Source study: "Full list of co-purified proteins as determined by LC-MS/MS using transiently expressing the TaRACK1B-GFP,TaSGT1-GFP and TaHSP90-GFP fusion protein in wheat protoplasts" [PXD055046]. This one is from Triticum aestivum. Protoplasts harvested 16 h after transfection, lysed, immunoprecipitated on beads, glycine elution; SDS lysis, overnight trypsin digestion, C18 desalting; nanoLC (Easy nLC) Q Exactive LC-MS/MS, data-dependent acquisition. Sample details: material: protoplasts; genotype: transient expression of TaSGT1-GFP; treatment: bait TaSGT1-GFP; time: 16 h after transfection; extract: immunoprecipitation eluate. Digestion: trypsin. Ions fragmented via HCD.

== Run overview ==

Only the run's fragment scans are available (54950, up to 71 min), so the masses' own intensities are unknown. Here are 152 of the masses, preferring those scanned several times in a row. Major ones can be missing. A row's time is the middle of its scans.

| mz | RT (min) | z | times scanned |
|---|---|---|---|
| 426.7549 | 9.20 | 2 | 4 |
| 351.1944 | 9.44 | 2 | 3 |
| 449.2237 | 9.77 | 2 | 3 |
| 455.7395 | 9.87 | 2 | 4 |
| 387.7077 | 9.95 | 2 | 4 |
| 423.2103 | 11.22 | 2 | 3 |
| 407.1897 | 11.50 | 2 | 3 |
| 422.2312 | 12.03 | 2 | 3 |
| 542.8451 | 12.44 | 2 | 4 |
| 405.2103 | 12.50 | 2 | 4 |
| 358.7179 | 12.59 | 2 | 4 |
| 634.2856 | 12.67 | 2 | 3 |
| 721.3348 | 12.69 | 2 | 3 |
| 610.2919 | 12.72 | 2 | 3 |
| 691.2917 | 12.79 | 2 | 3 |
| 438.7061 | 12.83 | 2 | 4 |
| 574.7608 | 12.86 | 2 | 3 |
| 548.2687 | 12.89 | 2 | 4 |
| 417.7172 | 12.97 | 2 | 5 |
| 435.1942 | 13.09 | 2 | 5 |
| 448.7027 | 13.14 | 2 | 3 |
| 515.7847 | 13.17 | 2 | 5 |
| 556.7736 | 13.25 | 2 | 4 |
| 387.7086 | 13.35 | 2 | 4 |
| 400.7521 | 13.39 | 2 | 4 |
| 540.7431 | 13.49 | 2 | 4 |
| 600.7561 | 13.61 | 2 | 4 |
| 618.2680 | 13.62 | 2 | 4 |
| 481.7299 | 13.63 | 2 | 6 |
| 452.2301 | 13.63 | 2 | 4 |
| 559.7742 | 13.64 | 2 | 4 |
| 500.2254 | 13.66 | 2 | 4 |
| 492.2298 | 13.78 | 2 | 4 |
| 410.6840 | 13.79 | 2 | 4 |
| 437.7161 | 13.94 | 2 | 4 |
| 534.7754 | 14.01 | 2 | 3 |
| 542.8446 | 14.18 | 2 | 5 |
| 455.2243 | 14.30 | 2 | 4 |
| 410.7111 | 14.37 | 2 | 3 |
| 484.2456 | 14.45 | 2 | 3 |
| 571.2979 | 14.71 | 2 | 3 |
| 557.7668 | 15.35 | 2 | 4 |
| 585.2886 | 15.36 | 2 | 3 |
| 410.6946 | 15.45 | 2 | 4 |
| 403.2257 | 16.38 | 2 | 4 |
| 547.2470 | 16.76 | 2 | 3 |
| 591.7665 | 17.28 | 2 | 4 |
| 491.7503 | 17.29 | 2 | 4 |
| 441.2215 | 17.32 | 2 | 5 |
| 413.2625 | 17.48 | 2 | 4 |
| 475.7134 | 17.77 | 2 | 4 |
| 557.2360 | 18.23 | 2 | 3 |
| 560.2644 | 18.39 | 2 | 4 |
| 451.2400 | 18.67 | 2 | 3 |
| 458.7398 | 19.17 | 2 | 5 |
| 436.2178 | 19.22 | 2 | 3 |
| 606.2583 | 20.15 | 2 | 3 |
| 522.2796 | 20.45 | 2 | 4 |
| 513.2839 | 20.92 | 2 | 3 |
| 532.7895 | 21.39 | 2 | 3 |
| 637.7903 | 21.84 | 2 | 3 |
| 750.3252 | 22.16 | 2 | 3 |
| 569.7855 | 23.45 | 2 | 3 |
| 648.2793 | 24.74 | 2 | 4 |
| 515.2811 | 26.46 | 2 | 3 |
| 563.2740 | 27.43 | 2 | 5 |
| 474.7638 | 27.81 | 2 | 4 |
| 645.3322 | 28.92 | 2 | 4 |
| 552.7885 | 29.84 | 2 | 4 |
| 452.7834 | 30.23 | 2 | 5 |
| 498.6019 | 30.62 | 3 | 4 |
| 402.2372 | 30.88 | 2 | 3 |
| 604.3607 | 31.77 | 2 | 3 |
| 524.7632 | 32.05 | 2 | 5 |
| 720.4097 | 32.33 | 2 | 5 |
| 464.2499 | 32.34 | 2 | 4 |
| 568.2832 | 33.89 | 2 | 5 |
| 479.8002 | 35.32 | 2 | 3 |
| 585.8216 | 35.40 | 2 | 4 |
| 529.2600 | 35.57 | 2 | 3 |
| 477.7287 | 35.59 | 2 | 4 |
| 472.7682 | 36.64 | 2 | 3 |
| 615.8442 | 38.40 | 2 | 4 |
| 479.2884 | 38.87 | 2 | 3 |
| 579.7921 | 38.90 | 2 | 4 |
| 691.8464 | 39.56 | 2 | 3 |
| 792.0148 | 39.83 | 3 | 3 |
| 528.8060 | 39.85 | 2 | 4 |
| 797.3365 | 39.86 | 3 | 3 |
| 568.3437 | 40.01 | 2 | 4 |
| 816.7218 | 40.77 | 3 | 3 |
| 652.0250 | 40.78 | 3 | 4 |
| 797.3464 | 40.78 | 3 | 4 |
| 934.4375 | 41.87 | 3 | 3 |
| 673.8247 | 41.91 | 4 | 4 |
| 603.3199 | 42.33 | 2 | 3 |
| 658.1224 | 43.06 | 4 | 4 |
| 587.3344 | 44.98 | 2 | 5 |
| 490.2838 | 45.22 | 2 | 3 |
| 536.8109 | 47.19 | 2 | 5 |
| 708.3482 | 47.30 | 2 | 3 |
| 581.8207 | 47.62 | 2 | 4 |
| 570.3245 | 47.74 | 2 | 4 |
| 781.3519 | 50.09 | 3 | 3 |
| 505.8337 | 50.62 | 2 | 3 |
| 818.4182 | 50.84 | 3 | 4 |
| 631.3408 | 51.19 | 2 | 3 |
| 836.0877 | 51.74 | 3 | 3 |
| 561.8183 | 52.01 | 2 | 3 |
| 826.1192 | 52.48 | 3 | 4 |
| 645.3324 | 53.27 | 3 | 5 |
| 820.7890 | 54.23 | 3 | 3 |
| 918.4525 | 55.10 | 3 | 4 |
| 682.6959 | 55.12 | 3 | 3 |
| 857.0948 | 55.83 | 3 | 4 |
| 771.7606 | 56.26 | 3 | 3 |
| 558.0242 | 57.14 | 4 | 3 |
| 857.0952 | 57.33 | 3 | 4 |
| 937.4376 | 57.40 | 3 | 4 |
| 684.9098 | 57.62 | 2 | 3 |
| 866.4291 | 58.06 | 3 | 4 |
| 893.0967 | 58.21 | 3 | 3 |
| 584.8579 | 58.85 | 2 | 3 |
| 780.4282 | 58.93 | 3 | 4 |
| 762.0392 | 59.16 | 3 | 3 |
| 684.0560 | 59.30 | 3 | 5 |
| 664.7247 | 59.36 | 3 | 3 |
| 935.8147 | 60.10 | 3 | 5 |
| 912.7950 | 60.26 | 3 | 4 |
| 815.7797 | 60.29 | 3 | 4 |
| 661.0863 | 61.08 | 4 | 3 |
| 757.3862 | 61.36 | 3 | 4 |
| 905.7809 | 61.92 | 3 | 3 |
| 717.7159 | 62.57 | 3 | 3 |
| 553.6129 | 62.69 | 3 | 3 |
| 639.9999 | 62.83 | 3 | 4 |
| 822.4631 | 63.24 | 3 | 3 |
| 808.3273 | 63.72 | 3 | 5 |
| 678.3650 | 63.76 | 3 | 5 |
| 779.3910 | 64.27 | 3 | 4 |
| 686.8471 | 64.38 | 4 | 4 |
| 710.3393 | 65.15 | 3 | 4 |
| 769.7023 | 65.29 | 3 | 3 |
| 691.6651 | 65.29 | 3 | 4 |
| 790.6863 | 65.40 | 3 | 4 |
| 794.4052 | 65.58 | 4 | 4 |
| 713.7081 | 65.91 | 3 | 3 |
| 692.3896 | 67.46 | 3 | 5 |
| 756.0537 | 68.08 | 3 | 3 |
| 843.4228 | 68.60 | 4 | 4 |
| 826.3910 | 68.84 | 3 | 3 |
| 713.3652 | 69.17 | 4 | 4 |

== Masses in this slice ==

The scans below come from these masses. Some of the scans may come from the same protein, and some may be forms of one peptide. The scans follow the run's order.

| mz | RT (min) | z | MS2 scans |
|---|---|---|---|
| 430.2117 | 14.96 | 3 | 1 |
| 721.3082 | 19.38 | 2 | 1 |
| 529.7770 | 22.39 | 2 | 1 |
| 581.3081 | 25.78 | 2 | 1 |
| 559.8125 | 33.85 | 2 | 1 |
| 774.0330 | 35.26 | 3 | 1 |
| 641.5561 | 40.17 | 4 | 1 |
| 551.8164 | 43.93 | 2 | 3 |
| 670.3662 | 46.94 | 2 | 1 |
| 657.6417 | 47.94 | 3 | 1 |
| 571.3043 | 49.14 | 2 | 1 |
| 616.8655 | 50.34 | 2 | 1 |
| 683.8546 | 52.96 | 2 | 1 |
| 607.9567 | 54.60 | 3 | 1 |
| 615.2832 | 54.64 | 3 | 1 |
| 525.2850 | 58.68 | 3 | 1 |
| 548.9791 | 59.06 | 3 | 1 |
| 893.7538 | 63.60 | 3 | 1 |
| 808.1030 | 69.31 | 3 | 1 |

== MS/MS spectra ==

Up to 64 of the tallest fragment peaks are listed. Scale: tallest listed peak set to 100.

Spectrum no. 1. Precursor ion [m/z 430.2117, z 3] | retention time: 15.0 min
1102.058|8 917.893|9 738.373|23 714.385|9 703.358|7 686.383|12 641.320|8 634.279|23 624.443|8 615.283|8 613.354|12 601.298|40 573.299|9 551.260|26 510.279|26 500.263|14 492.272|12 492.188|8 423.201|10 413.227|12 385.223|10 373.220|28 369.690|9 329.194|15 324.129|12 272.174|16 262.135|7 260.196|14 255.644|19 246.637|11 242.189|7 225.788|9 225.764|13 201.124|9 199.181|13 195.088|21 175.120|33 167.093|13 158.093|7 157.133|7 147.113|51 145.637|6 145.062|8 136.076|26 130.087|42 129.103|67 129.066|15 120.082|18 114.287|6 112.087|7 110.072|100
Peptide: GAGHEVPMHTPR - 99%
From: Carboxypeptidase (CFC21_083621, A0A9R1I9Z8)
Ions assigned:
175.120	y1 +R
272.174	y2 +P
373.220	y3 +T
510.279	y4 +H
255.644	y4++
641.320	y5 +M
738.373	y6 +P
369.690	y6++
129.066	b2 +GA
551.260	b6
492.272	y4-H2O
246.637	y4-H2O++
158.093	a3
324.129	int. GHE
423.201	int. GHEV
110.072	immonium H
112.087	immonium R-NH3

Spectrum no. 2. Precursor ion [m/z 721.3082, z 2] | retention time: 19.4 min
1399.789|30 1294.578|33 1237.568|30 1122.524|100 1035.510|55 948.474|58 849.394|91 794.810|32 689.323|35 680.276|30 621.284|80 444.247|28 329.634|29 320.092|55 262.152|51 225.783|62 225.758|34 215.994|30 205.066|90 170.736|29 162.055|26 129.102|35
Peptide: M(+15.99)GDSSVEVTEESR - 99%
From: STI1 domain-containing protein (CFC21_085744, A0A9R1L8X7)
Ions assigned:
262.152	y2 +SR
621.284	y5 +TEE
849.394	y7 +EV
948.474	y8 +V
1035.510	y9 +S
1122.524	y10 +S
1237.568	y11 +D
1294.578	y12 +G
205.066	b2 +M(+15.99)G
320.092	b3 +D

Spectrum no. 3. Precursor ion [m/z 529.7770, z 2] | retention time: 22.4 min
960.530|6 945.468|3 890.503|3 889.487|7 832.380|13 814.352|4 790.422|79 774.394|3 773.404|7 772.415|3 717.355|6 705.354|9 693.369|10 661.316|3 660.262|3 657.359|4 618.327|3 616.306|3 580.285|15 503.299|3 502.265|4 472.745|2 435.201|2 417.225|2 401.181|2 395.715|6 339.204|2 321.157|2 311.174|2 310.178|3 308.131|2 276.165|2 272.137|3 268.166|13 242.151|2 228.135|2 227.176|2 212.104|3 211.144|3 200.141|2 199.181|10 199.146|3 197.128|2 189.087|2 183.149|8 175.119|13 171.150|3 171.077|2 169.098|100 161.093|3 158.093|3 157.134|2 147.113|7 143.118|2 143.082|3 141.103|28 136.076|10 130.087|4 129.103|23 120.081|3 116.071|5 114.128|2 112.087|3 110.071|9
Peptide: LLDTNPETR - 90%
From: non-specific serine/threonine protein kinase (LOC123062858, A0A3B5Y4L7)
Ions assigned:
175.119	y1 +R
276.165	y2 +T
502.265	y4 +PE
616.306	y5 +N
717.355	y6 +T
832.380	y7 +D
945.468	y8 +L
227.176	b2 +LL
158.093	y1-NH3
199.181	a2
112.087	immonium R-NH3

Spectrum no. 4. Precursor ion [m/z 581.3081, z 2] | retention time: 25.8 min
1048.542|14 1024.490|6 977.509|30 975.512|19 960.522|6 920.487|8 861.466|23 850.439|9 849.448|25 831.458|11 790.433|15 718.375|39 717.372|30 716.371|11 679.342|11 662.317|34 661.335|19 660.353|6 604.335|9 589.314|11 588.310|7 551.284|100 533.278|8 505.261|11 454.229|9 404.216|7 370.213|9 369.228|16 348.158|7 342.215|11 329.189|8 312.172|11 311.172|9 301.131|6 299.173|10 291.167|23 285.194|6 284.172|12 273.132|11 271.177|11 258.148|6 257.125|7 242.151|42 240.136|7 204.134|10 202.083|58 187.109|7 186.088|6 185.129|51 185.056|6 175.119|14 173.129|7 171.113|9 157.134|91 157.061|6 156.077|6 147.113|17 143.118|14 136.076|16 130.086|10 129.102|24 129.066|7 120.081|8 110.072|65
Peptide: SNVASVVTAADK - 90%
From: Uncharacterized protein ycf23 (CFC21_013804, A0A9R1DT11)
Ions assigned:
147.113	y1 +K
404.216	y4 +AAD
505.261	y5 +T
604.335	y6 +V
790.433	y8 +SV
861.466	y9 +A
960.522	y10 +V
202.083	b2 +SN
129.102	y1-H2O
130.086	y1-NH3
185.056	b2-NH3
Probable second peptide in the scan: LAGAGIQPYSGK [z=2] - b2 185.129, y2 204.134, b3 242.151, y3 291.167, y4 454.229, y5 551.284, y6 679.342, y8 849.448, y9 920.487, y10 977.509, y11 1048.542

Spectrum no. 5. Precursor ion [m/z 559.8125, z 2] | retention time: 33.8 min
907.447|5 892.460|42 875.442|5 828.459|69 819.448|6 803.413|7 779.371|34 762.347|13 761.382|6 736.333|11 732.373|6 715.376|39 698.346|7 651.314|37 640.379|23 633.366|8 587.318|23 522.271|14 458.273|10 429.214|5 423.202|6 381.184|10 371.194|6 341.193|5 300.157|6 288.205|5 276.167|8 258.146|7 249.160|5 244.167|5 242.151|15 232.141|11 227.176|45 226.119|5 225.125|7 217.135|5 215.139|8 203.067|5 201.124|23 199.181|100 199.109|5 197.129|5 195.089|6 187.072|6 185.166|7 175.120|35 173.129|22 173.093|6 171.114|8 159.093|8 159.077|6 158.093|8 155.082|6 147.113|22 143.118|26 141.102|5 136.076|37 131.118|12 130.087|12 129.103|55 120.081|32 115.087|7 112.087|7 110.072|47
Peptide: LILQEVM(+15.99)TR - 99%
From: Uncharacterized protein (CFC21_080334, A0A9R1I1D8)
Ions assigned:
175.120	y1 +R
276.167	y2 +T
423.202	y3 +M(+15.99)
522.271	y4 +V
651.314	y5 +E
779.371	y6 +Q
892.460	y7 +L
227.176	b2 +LI
158.093	y1-NH3
458.273	y4-CH4SO
587.318	y5-CH4SO
715.376	y6-CH4SO
762.347	y6-NH3
381.184	y6-H2O++
828.459	y7-CH4SO
199.181	a2
371.194	int. LQE
112.087	immonium R-NH3

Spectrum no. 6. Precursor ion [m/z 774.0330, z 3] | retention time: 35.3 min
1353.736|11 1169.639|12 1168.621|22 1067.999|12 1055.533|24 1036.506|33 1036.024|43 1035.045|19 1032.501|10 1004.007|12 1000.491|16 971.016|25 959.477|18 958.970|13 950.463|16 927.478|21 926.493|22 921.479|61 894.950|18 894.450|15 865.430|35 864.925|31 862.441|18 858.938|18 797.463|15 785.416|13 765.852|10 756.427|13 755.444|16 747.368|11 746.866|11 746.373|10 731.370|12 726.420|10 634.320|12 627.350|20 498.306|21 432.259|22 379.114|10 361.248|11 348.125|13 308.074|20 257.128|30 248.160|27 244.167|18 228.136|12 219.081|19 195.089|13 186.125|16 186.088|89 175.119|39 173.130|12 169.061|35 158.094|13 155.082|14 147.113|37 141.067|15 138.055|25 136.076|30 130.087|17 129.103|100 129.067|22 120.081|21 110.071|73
Peptide: GQAM(+15.99)EAM(+15.99)SEGKLEEAVEHLTK - 99%
From: STI1 domain-containing protein (CFC21_085744, A0A9R1L8X7)
Ions assigned:
147.113	y1 +K
248.160	y2 +T
361.248	y3 +L
498.306	y4 +H
627.350	y5 +E
726.420	y6 +V
797.463	y7 +A
926.493	y8 +E
1055.533	y9 +E
1168.621	y10 +L
1353.736	y12 +GK
785.416	y14++ +SE
858.938	y15++ +M(+15.99)
894.450	y16++ +A
958.970	y17++ +E
1032.501	y18++ +M(+15.99)
1067.999	y19++ +A
186.088	b2 +GQ
257.128	b3 +A
129.103	y1-H2O
130.087	y1-NH3
950.463	y17-NH3++
1000.491	y18-CH4SO++
169.061	b2-NH3
158.094	a2
348.125	int. AM(+15.99)E
110.071	immonium H
894.950	y16++ M+1
959.477	y17++ M+1

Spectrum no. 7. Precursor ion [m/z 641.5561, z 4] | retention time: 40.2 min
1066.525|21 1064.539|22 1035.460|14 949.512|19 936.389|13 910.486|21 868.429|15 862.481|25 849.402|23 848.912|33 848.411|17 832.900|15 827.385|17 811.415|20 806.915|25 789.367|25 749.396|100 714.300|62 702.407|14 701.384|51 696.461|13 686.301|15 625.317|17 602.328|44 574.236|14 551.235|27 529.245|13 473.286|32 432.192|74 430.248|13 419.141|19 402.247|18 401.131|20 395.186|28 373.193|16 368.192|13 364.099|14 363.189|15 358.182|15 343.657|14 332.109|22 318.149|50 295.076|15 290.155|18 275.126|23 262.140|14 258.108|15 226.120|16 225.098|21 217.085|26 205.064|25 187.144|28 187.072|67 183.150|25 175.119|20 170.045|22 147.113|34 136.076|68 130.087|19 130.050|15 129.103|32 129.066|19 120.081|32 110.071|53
Peptide: HHEFYIAGESYAGHYVPQLSEK at M+1 - 90%
From: Carboxypeptidase (CFC21_083621, A0A9R1I9Z8)
Ions assigned:
147.113	y1 +K
363.189	y3 +SE
701.384	y6 +PQL
832.900	y15++
868.429	y16++ +A
275.126	b2 +HH
551.235	b4 +EF
714.300	b5 +Y
827.385	b6 +I
129.103	y1-H2O
130.087	y1-NH3
1035.460	b18-NH3++
258.108	int. AGE
110.071	immonium H
120.081	immonium F
136.076	immonium Y

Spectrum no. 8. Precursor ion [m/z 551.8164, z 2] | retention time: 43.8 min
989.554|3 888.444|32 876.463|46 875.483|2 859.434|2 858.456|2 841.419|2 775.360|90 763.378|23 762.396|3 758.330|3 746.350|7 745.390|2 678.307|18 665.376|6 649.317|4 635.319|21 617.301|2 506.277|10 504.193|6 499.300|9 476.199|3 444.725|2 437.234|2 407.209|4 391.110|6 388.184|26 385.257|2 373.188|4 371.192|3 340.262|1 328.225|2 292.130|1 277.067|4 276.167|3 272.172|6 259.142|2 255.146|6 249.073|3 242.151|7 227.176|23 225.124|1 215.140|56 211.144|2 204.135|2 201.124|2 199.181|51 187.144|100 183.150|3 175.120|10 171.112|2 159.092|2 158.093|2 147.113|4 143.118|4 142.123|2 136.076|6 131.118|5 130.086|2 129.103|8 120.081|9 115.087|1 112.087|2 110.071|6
Against scan 5, this peptide measures about 15.99 Da lighter. Shared peaks include scan 5's b2, y1 and y2. Moved by the same mass: scan 5's y3 to 407.209, y4 to 506.277, y5 to 635.319, y6 to 763.378, y7 to 876.463.
Peptide: LILQEVMTR - 99%
From: Uncharacterized protein (CFC21_080334, A0A9R1I1D8)
Ions assigned:
175.120	y1 +R
276.167	y2 +T
407.209	y3 +M
506.277	y4 +V
635.319	y5 +E
763.378	y6 +Q
876.463	y7 +L
989.554	y8 +I
227.176	b2 +LI
340.262	b3 +L
158.093	y1-NH3
259.142	y2-NH3
746.350	y6-NH3
373.188	y6-H2O++
858.456	y7-H2O
859.434	y7-NH3
199.181	a2
371.192	int. LQE
112.087	immonium R-NH3

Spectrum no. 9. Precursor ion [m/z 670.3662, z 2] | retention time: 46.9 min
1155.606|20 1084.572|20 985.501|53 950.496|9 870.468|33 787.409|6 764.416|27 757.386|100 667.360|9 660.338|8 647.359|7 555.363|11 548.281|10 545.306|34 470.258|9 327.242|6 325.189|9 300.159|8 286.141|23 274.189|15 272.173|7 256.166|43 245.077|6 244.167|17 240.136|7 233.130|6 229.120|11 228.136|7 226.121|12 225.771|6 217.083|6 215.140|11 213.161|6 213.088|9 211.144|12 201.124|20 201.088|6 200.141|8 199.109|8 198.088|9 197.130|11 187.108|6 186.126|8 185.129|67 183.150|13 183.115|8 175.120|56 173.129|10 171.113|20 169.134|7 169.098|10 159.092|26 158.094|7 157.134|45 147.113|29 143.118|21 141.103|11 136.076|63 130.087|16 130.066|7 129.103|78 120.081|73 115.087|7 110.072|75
Peptide: ALAVDLPDAAEVR - 99%
From: Uncharacterized protein (CFC21_041468, A0A9R1FIJ1)
Ions assigned:
175.120	y1 +R
274.189	y2 +V
545.306	y5 +AAE
660.338	y6 +D
757.386	y7 +P
870.468	y8 +L
985.501	y9 +D
1084.572	y10 +V
1155.606	y11 +A
185.129	b2 +AL
256.166	b3 +A
470.258	b5 +VD
158.094	y1-NH3
157.134	a2
286.141	int. AVD
300.159	int. AEV

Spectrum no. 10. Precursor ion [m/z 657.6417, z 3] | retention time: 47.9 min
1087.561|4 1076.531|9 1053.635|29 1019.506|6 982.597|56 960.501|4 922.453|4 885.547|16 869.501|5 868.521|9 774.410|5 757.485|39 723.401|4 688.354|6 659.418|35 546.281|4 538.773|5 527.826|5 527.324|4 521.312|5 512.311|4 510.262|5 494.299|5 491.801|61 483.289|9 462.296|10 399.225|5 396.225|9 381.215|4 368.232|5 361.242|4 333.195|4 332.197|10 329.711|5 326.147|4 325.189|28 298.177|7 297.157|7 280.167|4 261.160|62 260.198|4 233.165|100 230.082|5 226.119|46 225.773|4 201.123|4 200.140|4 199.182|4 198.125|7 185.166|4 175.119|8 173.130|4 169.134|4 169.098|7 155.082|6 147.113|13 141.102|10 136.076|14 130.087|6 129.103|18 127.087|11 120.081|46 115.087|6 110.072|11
Peptide: N(+0.98)GIYM(+15.99)ADIGPSFAAHAYR - 45%; or something else - 55%
From: Uncharacterized protein (CFC21_080334, A0A9R1I1D8), if the peptide is right
Ions assigned:
175.119	y1 +R
546.281	y4 +HAY
688.354	y6 +AA
922.453	y8 +SF
1019.506	y9 +P
510.262	y9++
1076.531	y10 +G
538.773	y10++
110.072	immonium H
120.081	immonium F
136.076	immonium Y

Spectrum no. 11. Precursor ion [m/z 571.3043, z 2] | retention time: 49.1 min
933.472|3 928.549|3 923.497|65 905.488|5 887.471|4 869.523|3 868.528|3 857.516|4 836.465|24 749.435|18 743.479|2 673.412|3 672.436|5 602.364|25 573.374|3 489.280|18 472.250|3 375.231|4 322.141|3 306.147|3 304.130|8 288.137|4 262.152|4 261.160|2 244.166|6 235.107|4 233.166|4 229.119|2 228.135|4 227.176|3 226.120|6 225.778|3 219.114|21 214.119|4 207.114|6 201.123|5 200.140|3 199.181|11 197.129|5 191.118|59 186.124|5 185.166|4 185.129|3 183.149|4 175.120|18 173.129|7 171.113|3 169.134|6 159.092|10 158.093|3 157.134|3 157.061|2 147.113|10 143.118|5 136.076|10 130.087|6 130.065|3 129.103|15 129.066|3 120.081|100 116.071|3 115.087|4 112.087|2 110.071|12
Peptide: AFSSFLNLSR - 99%
From: Amidohydrolase-related domain-containing protein (CFC21_043565, A0A9R1FPP3)
Ions assigned:
175.120	y1 +R
262.152	y2 +S
489.280	y4 +NL
602.364	y5 +L
749.435	y6 +F
836.465	y7 +S
923.497	y8 +S
219.114	b2 +AF
306.147	b3 +S
158.093	y1-NH3
472.250	y4-NH3
905.488	y8-H2O
288.137	b3-H2O
191.118	a2
173.129	int. LS-CO
200.140	int. LN-CO
201.123	int. LS
207.114	int. FS-CO
228.135	int. LN
233.166	int. FL-CO
235.107	int. FS
261.160	int. FL
304.130	int. FSS-H2O
322.141	int. FSS
112.087	immonium R-NH3
120.081	immonium F

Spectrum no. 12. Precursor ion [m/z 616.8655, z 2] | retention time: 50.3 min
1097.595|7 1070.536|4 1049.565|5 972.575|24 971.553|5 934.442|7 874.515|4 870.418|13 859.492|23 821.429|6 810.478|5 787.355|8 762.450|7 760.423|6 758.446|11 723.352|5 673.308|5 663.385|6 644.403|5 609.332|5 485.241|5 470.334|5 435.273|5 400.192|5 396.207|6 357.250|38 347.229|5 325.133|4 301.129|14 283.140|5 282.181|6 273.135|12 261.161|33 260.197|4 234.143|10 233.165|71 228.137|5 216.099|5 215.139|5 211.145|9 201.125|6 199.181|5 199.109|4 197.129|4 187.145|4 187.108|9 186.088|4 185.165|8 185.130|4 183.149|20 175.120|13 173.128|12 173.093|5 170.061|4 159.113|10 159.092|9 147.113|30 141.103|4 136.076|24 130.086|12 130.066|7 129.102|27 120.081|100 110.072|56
Peptide: FLLTNSSLPIK - 99%
From: BRISC and BRCA1-A complex member 2 (CFC21_110311, A0A9R1MML0)
Ions assigned:
147.113	y1 +K
260.197	y2 +I
357.250	y3 +P
470.334	y4 +L
644.403	y6 +SS
758.446	y7 +N
859.492	y8 +T
972.575	y9 +L
261.161	b2 +FL
129.102	y1-H2O
130.086	y1-NH3
233.165	a2
173.128	int. SL-CO
183.149	int. LP-CO
187.145	int. LT-CO
197.129	int. LT-H2O
201.125	int. SL
211.145	int. LP
215.139	int. LT
216.099	int. TN
120.081	immonium F

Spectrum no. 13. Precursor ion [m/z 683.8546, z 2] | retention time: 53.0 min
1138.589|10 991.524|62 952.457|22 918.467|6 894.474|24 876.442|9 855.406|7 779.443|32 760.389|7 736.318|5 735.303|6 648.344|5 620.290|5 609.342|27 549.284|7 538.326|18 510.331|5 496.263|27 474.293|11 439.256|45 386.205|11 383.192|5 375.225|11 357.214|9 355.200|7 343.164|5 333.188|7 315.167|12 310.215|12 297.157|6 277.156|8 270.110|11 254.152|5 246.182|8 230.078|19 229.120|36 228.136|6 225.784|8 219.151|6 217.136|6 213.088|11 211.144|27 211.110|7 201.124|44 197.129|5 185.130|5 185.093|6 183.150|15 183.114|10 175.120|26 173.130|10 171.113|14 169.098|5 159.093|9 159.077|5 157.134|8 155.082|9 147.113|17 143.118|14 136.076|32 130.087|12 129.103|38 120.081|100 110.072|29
Peptide: EVFPDGILYASR - 95%
From: Serine decarboxylase (LOC123053273, A0A3B6DDC6)
Ions assigned:
175.120	y1 +R
333.188	y3 +AS
609.342	y5 +LY
779.443	y7 +GI
894.474	y8 +D
991.524	y9 +P
496.263	y9++
1138.589	y10 +F
229.120	b2 +EV
211.110	b2-H2O
201.124	a2
143.118	int. GI-CO
159.077	int. AS
171.113	int. GI
185.093	int. PD-CO
213.088	int. PD
270.110	int. PDG
277.156	int. LY
383.192	int. PDGI
120.081	immonium F
136.076	immonium Y

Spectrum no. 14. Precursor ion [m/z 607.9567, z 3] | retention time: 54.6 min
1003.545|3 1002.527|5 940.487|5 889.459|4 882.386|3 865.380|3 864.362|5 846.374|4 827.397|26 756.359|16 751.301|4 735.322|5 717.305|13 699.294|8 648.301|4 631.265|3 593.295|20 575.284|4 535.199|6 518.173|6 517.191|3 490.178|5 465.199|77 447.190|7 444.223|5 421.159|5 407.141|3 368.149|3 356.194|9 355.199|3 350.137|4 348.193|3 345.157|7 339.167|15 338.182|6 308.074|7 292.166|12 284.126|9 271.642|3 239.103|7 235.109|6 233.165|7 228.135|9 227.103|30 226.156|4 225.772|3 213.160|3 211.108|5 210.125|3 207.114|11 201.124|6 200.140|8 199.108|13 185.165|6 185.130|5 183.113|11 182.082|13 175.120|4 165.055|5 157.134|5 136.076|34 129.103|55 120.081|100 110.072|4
Peptide: GLGLNEEVQPSM(+15.99)ESSTK - 60%; or something else - 40%
From: AAA+ ATPase domain-containing protein (LOC123069966, A0A077S0N3), if the peptide is right
Ions assigned:
882.386	y8
228.135	b3 +GLG
940.487	b9
129.103	y1-H2O
864.362	y8-H2O
210.125	b3-H2O
200.140	a3

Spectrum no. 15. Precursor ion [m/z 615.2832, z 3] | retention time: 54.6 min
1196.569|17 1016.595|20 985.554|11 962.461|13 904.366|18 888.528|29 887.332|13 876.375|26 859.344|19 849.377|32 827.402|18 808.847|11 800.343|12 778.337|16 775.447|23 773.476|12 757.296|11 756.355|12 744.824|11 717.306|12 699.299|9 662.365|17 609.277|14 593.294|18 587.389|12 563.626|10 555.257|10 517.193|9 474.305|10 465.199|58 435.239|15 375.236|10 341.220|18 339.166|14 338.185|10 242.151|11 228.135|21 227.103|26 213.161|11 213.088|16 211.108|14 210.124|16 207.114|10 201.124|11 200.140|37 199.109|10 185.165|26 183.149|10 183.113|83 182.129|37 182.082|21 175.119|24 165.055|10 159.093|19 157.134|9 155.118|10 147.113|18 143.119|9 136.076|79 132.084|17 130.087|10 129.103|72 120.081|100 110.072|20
Peptide: GLGLNEEVQPSM(+15.99)ESSTK + a sodium ion in place of a proton (+21.982 Da) (site open) - 35%; or something else - 65%
From: AAA+ ATPase domain-containing protein (LOC123069966, A0A077S0N3), if the peptide is right
Ions assigned:
147.113	y1 +K
555.257	y10++
228.135	b3 +GLG
341.220	b4 +L
962.461	b9
129.103	y1-H2O
130.087	y1-NH3
159.093	y3-H2O++
800.343	y14-NH3++
210.124	b3-H2O
143.119	a2
200.140	a3
609.277	parent-H2O+++

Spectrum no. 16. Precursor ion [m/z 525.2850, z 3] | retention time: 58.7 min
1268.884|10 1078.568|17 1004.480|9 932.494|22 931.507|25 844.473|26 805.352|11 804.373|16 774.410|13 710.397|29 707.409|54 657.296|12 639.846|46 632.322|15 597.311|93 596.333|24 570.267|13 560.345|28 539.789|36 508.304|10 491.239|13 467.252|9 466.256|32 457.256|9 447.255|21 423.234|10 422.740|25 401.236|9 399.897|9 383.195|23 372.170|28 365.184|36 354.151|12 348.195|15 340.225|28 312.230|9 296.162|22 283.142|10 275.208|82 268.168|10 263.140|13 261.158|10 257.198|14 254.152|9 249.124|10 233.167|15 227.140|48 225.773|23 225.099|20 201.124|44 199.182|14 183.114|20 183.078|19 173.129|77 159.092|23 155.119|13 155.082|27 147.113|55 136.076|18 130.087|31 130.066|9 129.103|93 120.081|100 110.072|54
Peptide: (-17.03)-QALSLFSHFLGDKK - 99%
From: Carboxypeptidase (CFC21_083621, A0A9R1I9Z8)
Ions assigned:
147.113	y1 +K
275.208	y2 +K
447.255	y4 +GD
560.345	y5 +L
707.409	y6 +F
844.473	y7 +H
422.740	y7++
931.507	y8 +S
466.256	y8++
1078.568	y9 +F
539.789	y9++
596.333	y10++ +L
639.846	y11++ +S
183.078	b2 +(-17.03)-QA
296.162	b3 +L
383.195	b4 +S
129.103	y1-H2O
130.087	y1-NH3
257.198	y2-H2O
457.256	y8-H2O++
365.184	b4-H2O
155.082	a2
268.168	a3
173.129	int. LS-CO
183.114	int. LS-H2O
201.124	int. LS
225.099	int. SH
348.195	int. SLF
372.170	int. FSH
110.072	immonium H
120.081	immonium F

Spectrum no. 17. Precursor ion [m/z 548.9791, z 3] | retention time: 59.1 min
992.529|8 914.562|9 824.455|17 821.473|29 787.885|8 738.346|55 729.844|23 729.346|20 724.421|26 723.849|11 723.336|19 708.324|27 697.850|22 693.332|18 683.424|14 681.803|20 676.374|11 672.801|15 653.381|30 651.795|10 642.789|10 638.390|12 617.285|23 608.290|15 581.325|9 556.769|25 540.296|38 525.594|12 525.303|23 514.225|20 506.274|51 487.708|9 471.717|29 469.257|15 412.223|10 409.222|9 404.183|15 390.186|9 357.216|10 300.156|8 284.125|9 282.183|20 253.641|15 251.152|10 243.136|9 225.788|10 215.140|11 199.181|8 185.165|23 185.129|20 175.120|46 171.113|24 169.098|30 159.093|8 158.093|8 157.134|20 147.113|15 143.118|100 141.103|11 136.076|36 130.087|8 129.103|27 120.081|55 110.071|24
Peptide: KDPALLADPALAFFR - 90%
From: STI1 domain-containing protein (CFC21_085744, A0A9R1L8X7)
Ions assigned:
175.120	y1 +R
469.257	y3 +FF
540.296	y4 +A
653.381	y5 +L
724.421	y6 +A
821.473	y7 +P
412.223	b4
525.303	b5 +L
638.390	b6 +L
824.455	b8 +AD
158.093	y1-NH3
282.183	int. PAL
284.125	int. DPA
300.156	int. LAD
120.081	immonium F

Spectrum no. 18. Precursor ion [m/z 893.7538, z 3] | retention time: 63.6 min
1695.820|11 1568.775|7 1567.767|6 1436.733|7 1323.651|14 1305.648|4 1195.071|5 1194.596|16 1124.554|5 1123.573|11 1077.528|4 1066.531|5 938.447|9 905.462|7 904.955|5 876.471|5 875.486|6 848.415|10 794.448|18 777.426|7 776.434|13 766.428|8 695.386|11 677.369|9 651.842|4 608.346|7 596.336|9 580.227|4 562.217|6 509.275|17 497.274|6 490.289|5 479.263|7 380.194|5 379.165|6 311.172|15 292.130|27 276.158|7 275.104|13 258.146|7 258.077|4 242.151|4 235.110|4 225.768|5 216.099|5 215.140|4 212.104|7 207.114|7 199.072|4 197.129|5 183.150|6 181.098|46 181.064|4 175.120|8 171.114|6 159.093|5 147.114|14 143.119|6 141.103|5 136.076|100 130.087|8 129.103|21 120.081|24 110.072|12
Peptide: YQSFDTEIGAMIEAGKGDFETLEK - 99%
From: Xylose isomerase (CAMPLR22A2D_LOCUS1025, A0A9R1EPH2)
Ions assigned:
147.114	y1 +K
276.158	y2 +E
490.289	y4 +TL
938.447	y8
1066.531	y9 +K
1123.573	y10 +G
1194.596	y11 +A
1323.651	y12 +E
1436.733	y13 +I
1567.767	y14 +M
1695.820	y16 +GA
848.415	y16++
904.955	y17++ +I
1077.528	y20++ +DTE
292.130	b2 +YQ
379.165	b3 +S
129.103	y1-H2O
130.087	y1-NH3
258.146	y2-H2O
1305.648	y12-H2O
275.104	b2-NH3
143.119	int. IG-CO
171.114	int. IG
197.129	int. TL-H2O
207.114	int. SF-CO
215.140	int. TL
216.099	int. QS
235.110	int. SF
242.151	int. IGA
120.081	immonium F
136.076	immonium Y
905.462	y17++ M+1
1568.775	y14 M+1

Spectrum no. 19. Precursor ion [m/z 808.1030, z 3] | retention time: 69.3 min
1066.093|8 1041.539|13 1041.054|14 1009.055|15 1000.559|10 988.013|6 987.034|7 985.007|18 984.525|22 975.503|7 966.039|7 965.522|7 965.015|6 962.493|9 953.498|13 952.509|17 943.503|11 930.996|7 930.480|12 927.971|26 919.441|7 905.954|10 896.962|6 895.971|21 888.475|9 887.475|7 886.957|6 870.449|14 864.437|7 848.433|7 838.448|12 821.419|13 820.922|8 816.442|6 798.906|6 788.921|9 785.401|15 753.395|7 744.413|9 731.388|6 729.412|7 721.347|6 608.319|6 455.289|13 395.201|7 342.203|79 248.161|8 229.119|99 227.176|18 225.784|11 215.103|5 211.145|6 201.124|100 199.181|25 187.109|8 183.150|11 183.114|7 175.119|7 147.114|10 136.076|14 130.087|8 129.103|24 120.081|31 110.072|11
Peptide: DILLLDVAPLTLGIETVGGVM(+15.99)TK and a potassium ion in place of a proton (+37.956 Da), position not fixed by the fragments - 90%
Ions assigned:
147.114	y1 +K
248.161	y2 +T
395.201	y3 +M(+15.99)
608.319	y6 +GGV
785.401	y15++
820.922	y16++ +A
870.449	y17++ +V
927.971	y18++ +D
984.525	y19++ +L
1041.054	y20++ +L
229.119	b2 +DI
342.203	b3 +L
455.289	b4 +L
129.103	y1-H2O
130.087	y1-NH3
788.921	y16-CH4SO++
895.971	y18-CH4SO++
952.509	y19-CH4SO++
975.503	y19-H2O++
1009.055	y20-CH4SO++
201.124	a2
183.150	int. PL-CO
187.109	int. DV-CO
199.181	int. IL-CO
211.145	int. PL
215.103	int. DV
227.176	int. IL
821.419	y16++ M+1

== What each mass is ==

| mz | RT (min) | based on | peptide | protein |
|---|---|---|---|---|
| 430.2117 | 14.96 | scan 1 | GAGHEVPMHTPR | Carboxypeptidase (A0A9R1I9Z8) |
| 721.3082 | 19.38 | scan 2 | M(+15.99)GDSSVEVTEESR | STI1 domain-containing protein (A0A9R1L8X7) |
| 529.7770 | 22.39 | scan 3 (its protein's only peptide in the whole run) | LLDTNPETR | non-specific serine/threonine protein kinase (A0A3B5Y4L7) (rests on one peptide) |
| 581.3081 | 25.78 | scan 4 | SNVASVVTAADK | Uncharacterized protein ycf23 (A0A9R1DT11) |
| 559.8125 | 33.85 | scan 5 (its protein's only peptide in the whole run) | LILQEVM(+15.99)TR | Uncharacterized protein (A0A9R1I1D8) (rests on one peptide) |
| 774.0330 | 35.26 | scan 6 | GQAM(+15.99)EAM(+15.99)SEGKLEEAVEHLTK | STI1 domain-containing protein (A0A9R1L8X7) |
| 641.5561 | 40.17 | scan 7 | HHEFYIAGESYAGHYVPQLSEK at M+1 | Carboxypeptidase (A0A9R1I9Z8) |
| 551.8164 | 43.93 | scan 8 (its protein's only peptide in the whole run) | LILQEVMTR | Uncharacterized protein (A0A9R1I1D8) (rests on one peptide) |
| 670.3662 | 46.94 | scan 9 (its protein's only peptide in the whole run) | ALAVDLPDAAEVR | Uncharacterized protein (A0A9R1FIJ1) (rests on one peptide) |
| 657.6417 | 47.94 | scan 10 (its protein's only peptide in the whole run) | N(+0.98)GIYM(+15.99)ADIGPSFAAHAYR (only a guess) | Uncharacterized protein (A0A9R1I1D8), if the peptide is right (rests on one peptide) |
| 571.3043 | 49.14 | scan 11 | AFSSFLNLSR | Amidohydrolase-related domain-containing protein (A0A9R1FPP3) |
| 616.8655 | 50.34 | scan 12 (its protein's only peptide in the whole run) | FLLTNSSLPIK | BRISC and BRCA1-A complex member 2 (A0A9R1MML0) (rests on one peptide) |
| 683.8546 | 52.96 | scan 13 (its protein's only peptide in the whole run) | EVFPDGILYASR | Serine decarboxylase (A0A3B6DDC6) (rests on one peptide) |
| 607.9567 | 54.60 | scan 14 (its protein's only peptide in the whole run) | GLGLNEEVQPSM(+15.99)ESSTK (uncertain) | AAA+ ATPase domain-containing protein (A0A077S0N3), if the peptide is right (rests on one peptide) |
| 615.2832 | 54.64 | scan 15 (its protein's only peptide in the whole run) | GLGLNEEVQPSM(+15.99)ESSTK, carrying a sodium ion in place of a proton (+21.982 Da) at an undetermined site (only a guess) | AAA+ ATPase domain-containing protein (A0A077S0N3), if the peptide is right (rests on one peptide) |
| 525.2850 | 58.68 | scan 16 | (-17.03)-QALSLFSHFLGDKK | Carboxypeptidase (A0A9R1I9Z8) |
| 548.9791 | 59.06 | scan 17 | KDPALLADPALAFFR | STI1 domain-containing protein (A0A9R1L8X7) |
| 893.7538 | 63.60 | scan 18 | YQSFDTEIGAMIEAGKGDFETLEK | Xylose isomerase (A0A9R1EPH2) |
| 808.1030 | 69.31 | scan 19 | DILLLDVAPLTLGIETVGGVM(+15.99)TK with a potassium ion in place of a proton (+37.956 Da); the site is not settled | - |

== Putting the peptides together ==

- Scans 1, 7 and 16: 3 peptides of Carboxypeptidase (CFC21_083621, A0A9R1I9Z8). These scans cover residues 178-199 and 447-472 of its 479 residues.
- Scans 2, 6 and 17: 3 peptides of STI1 domain-containing protein (CFC21_085744, A0A9R1L8X7). These scans cover residues 51-65, 151-163 and 171-191 of its 483 residues.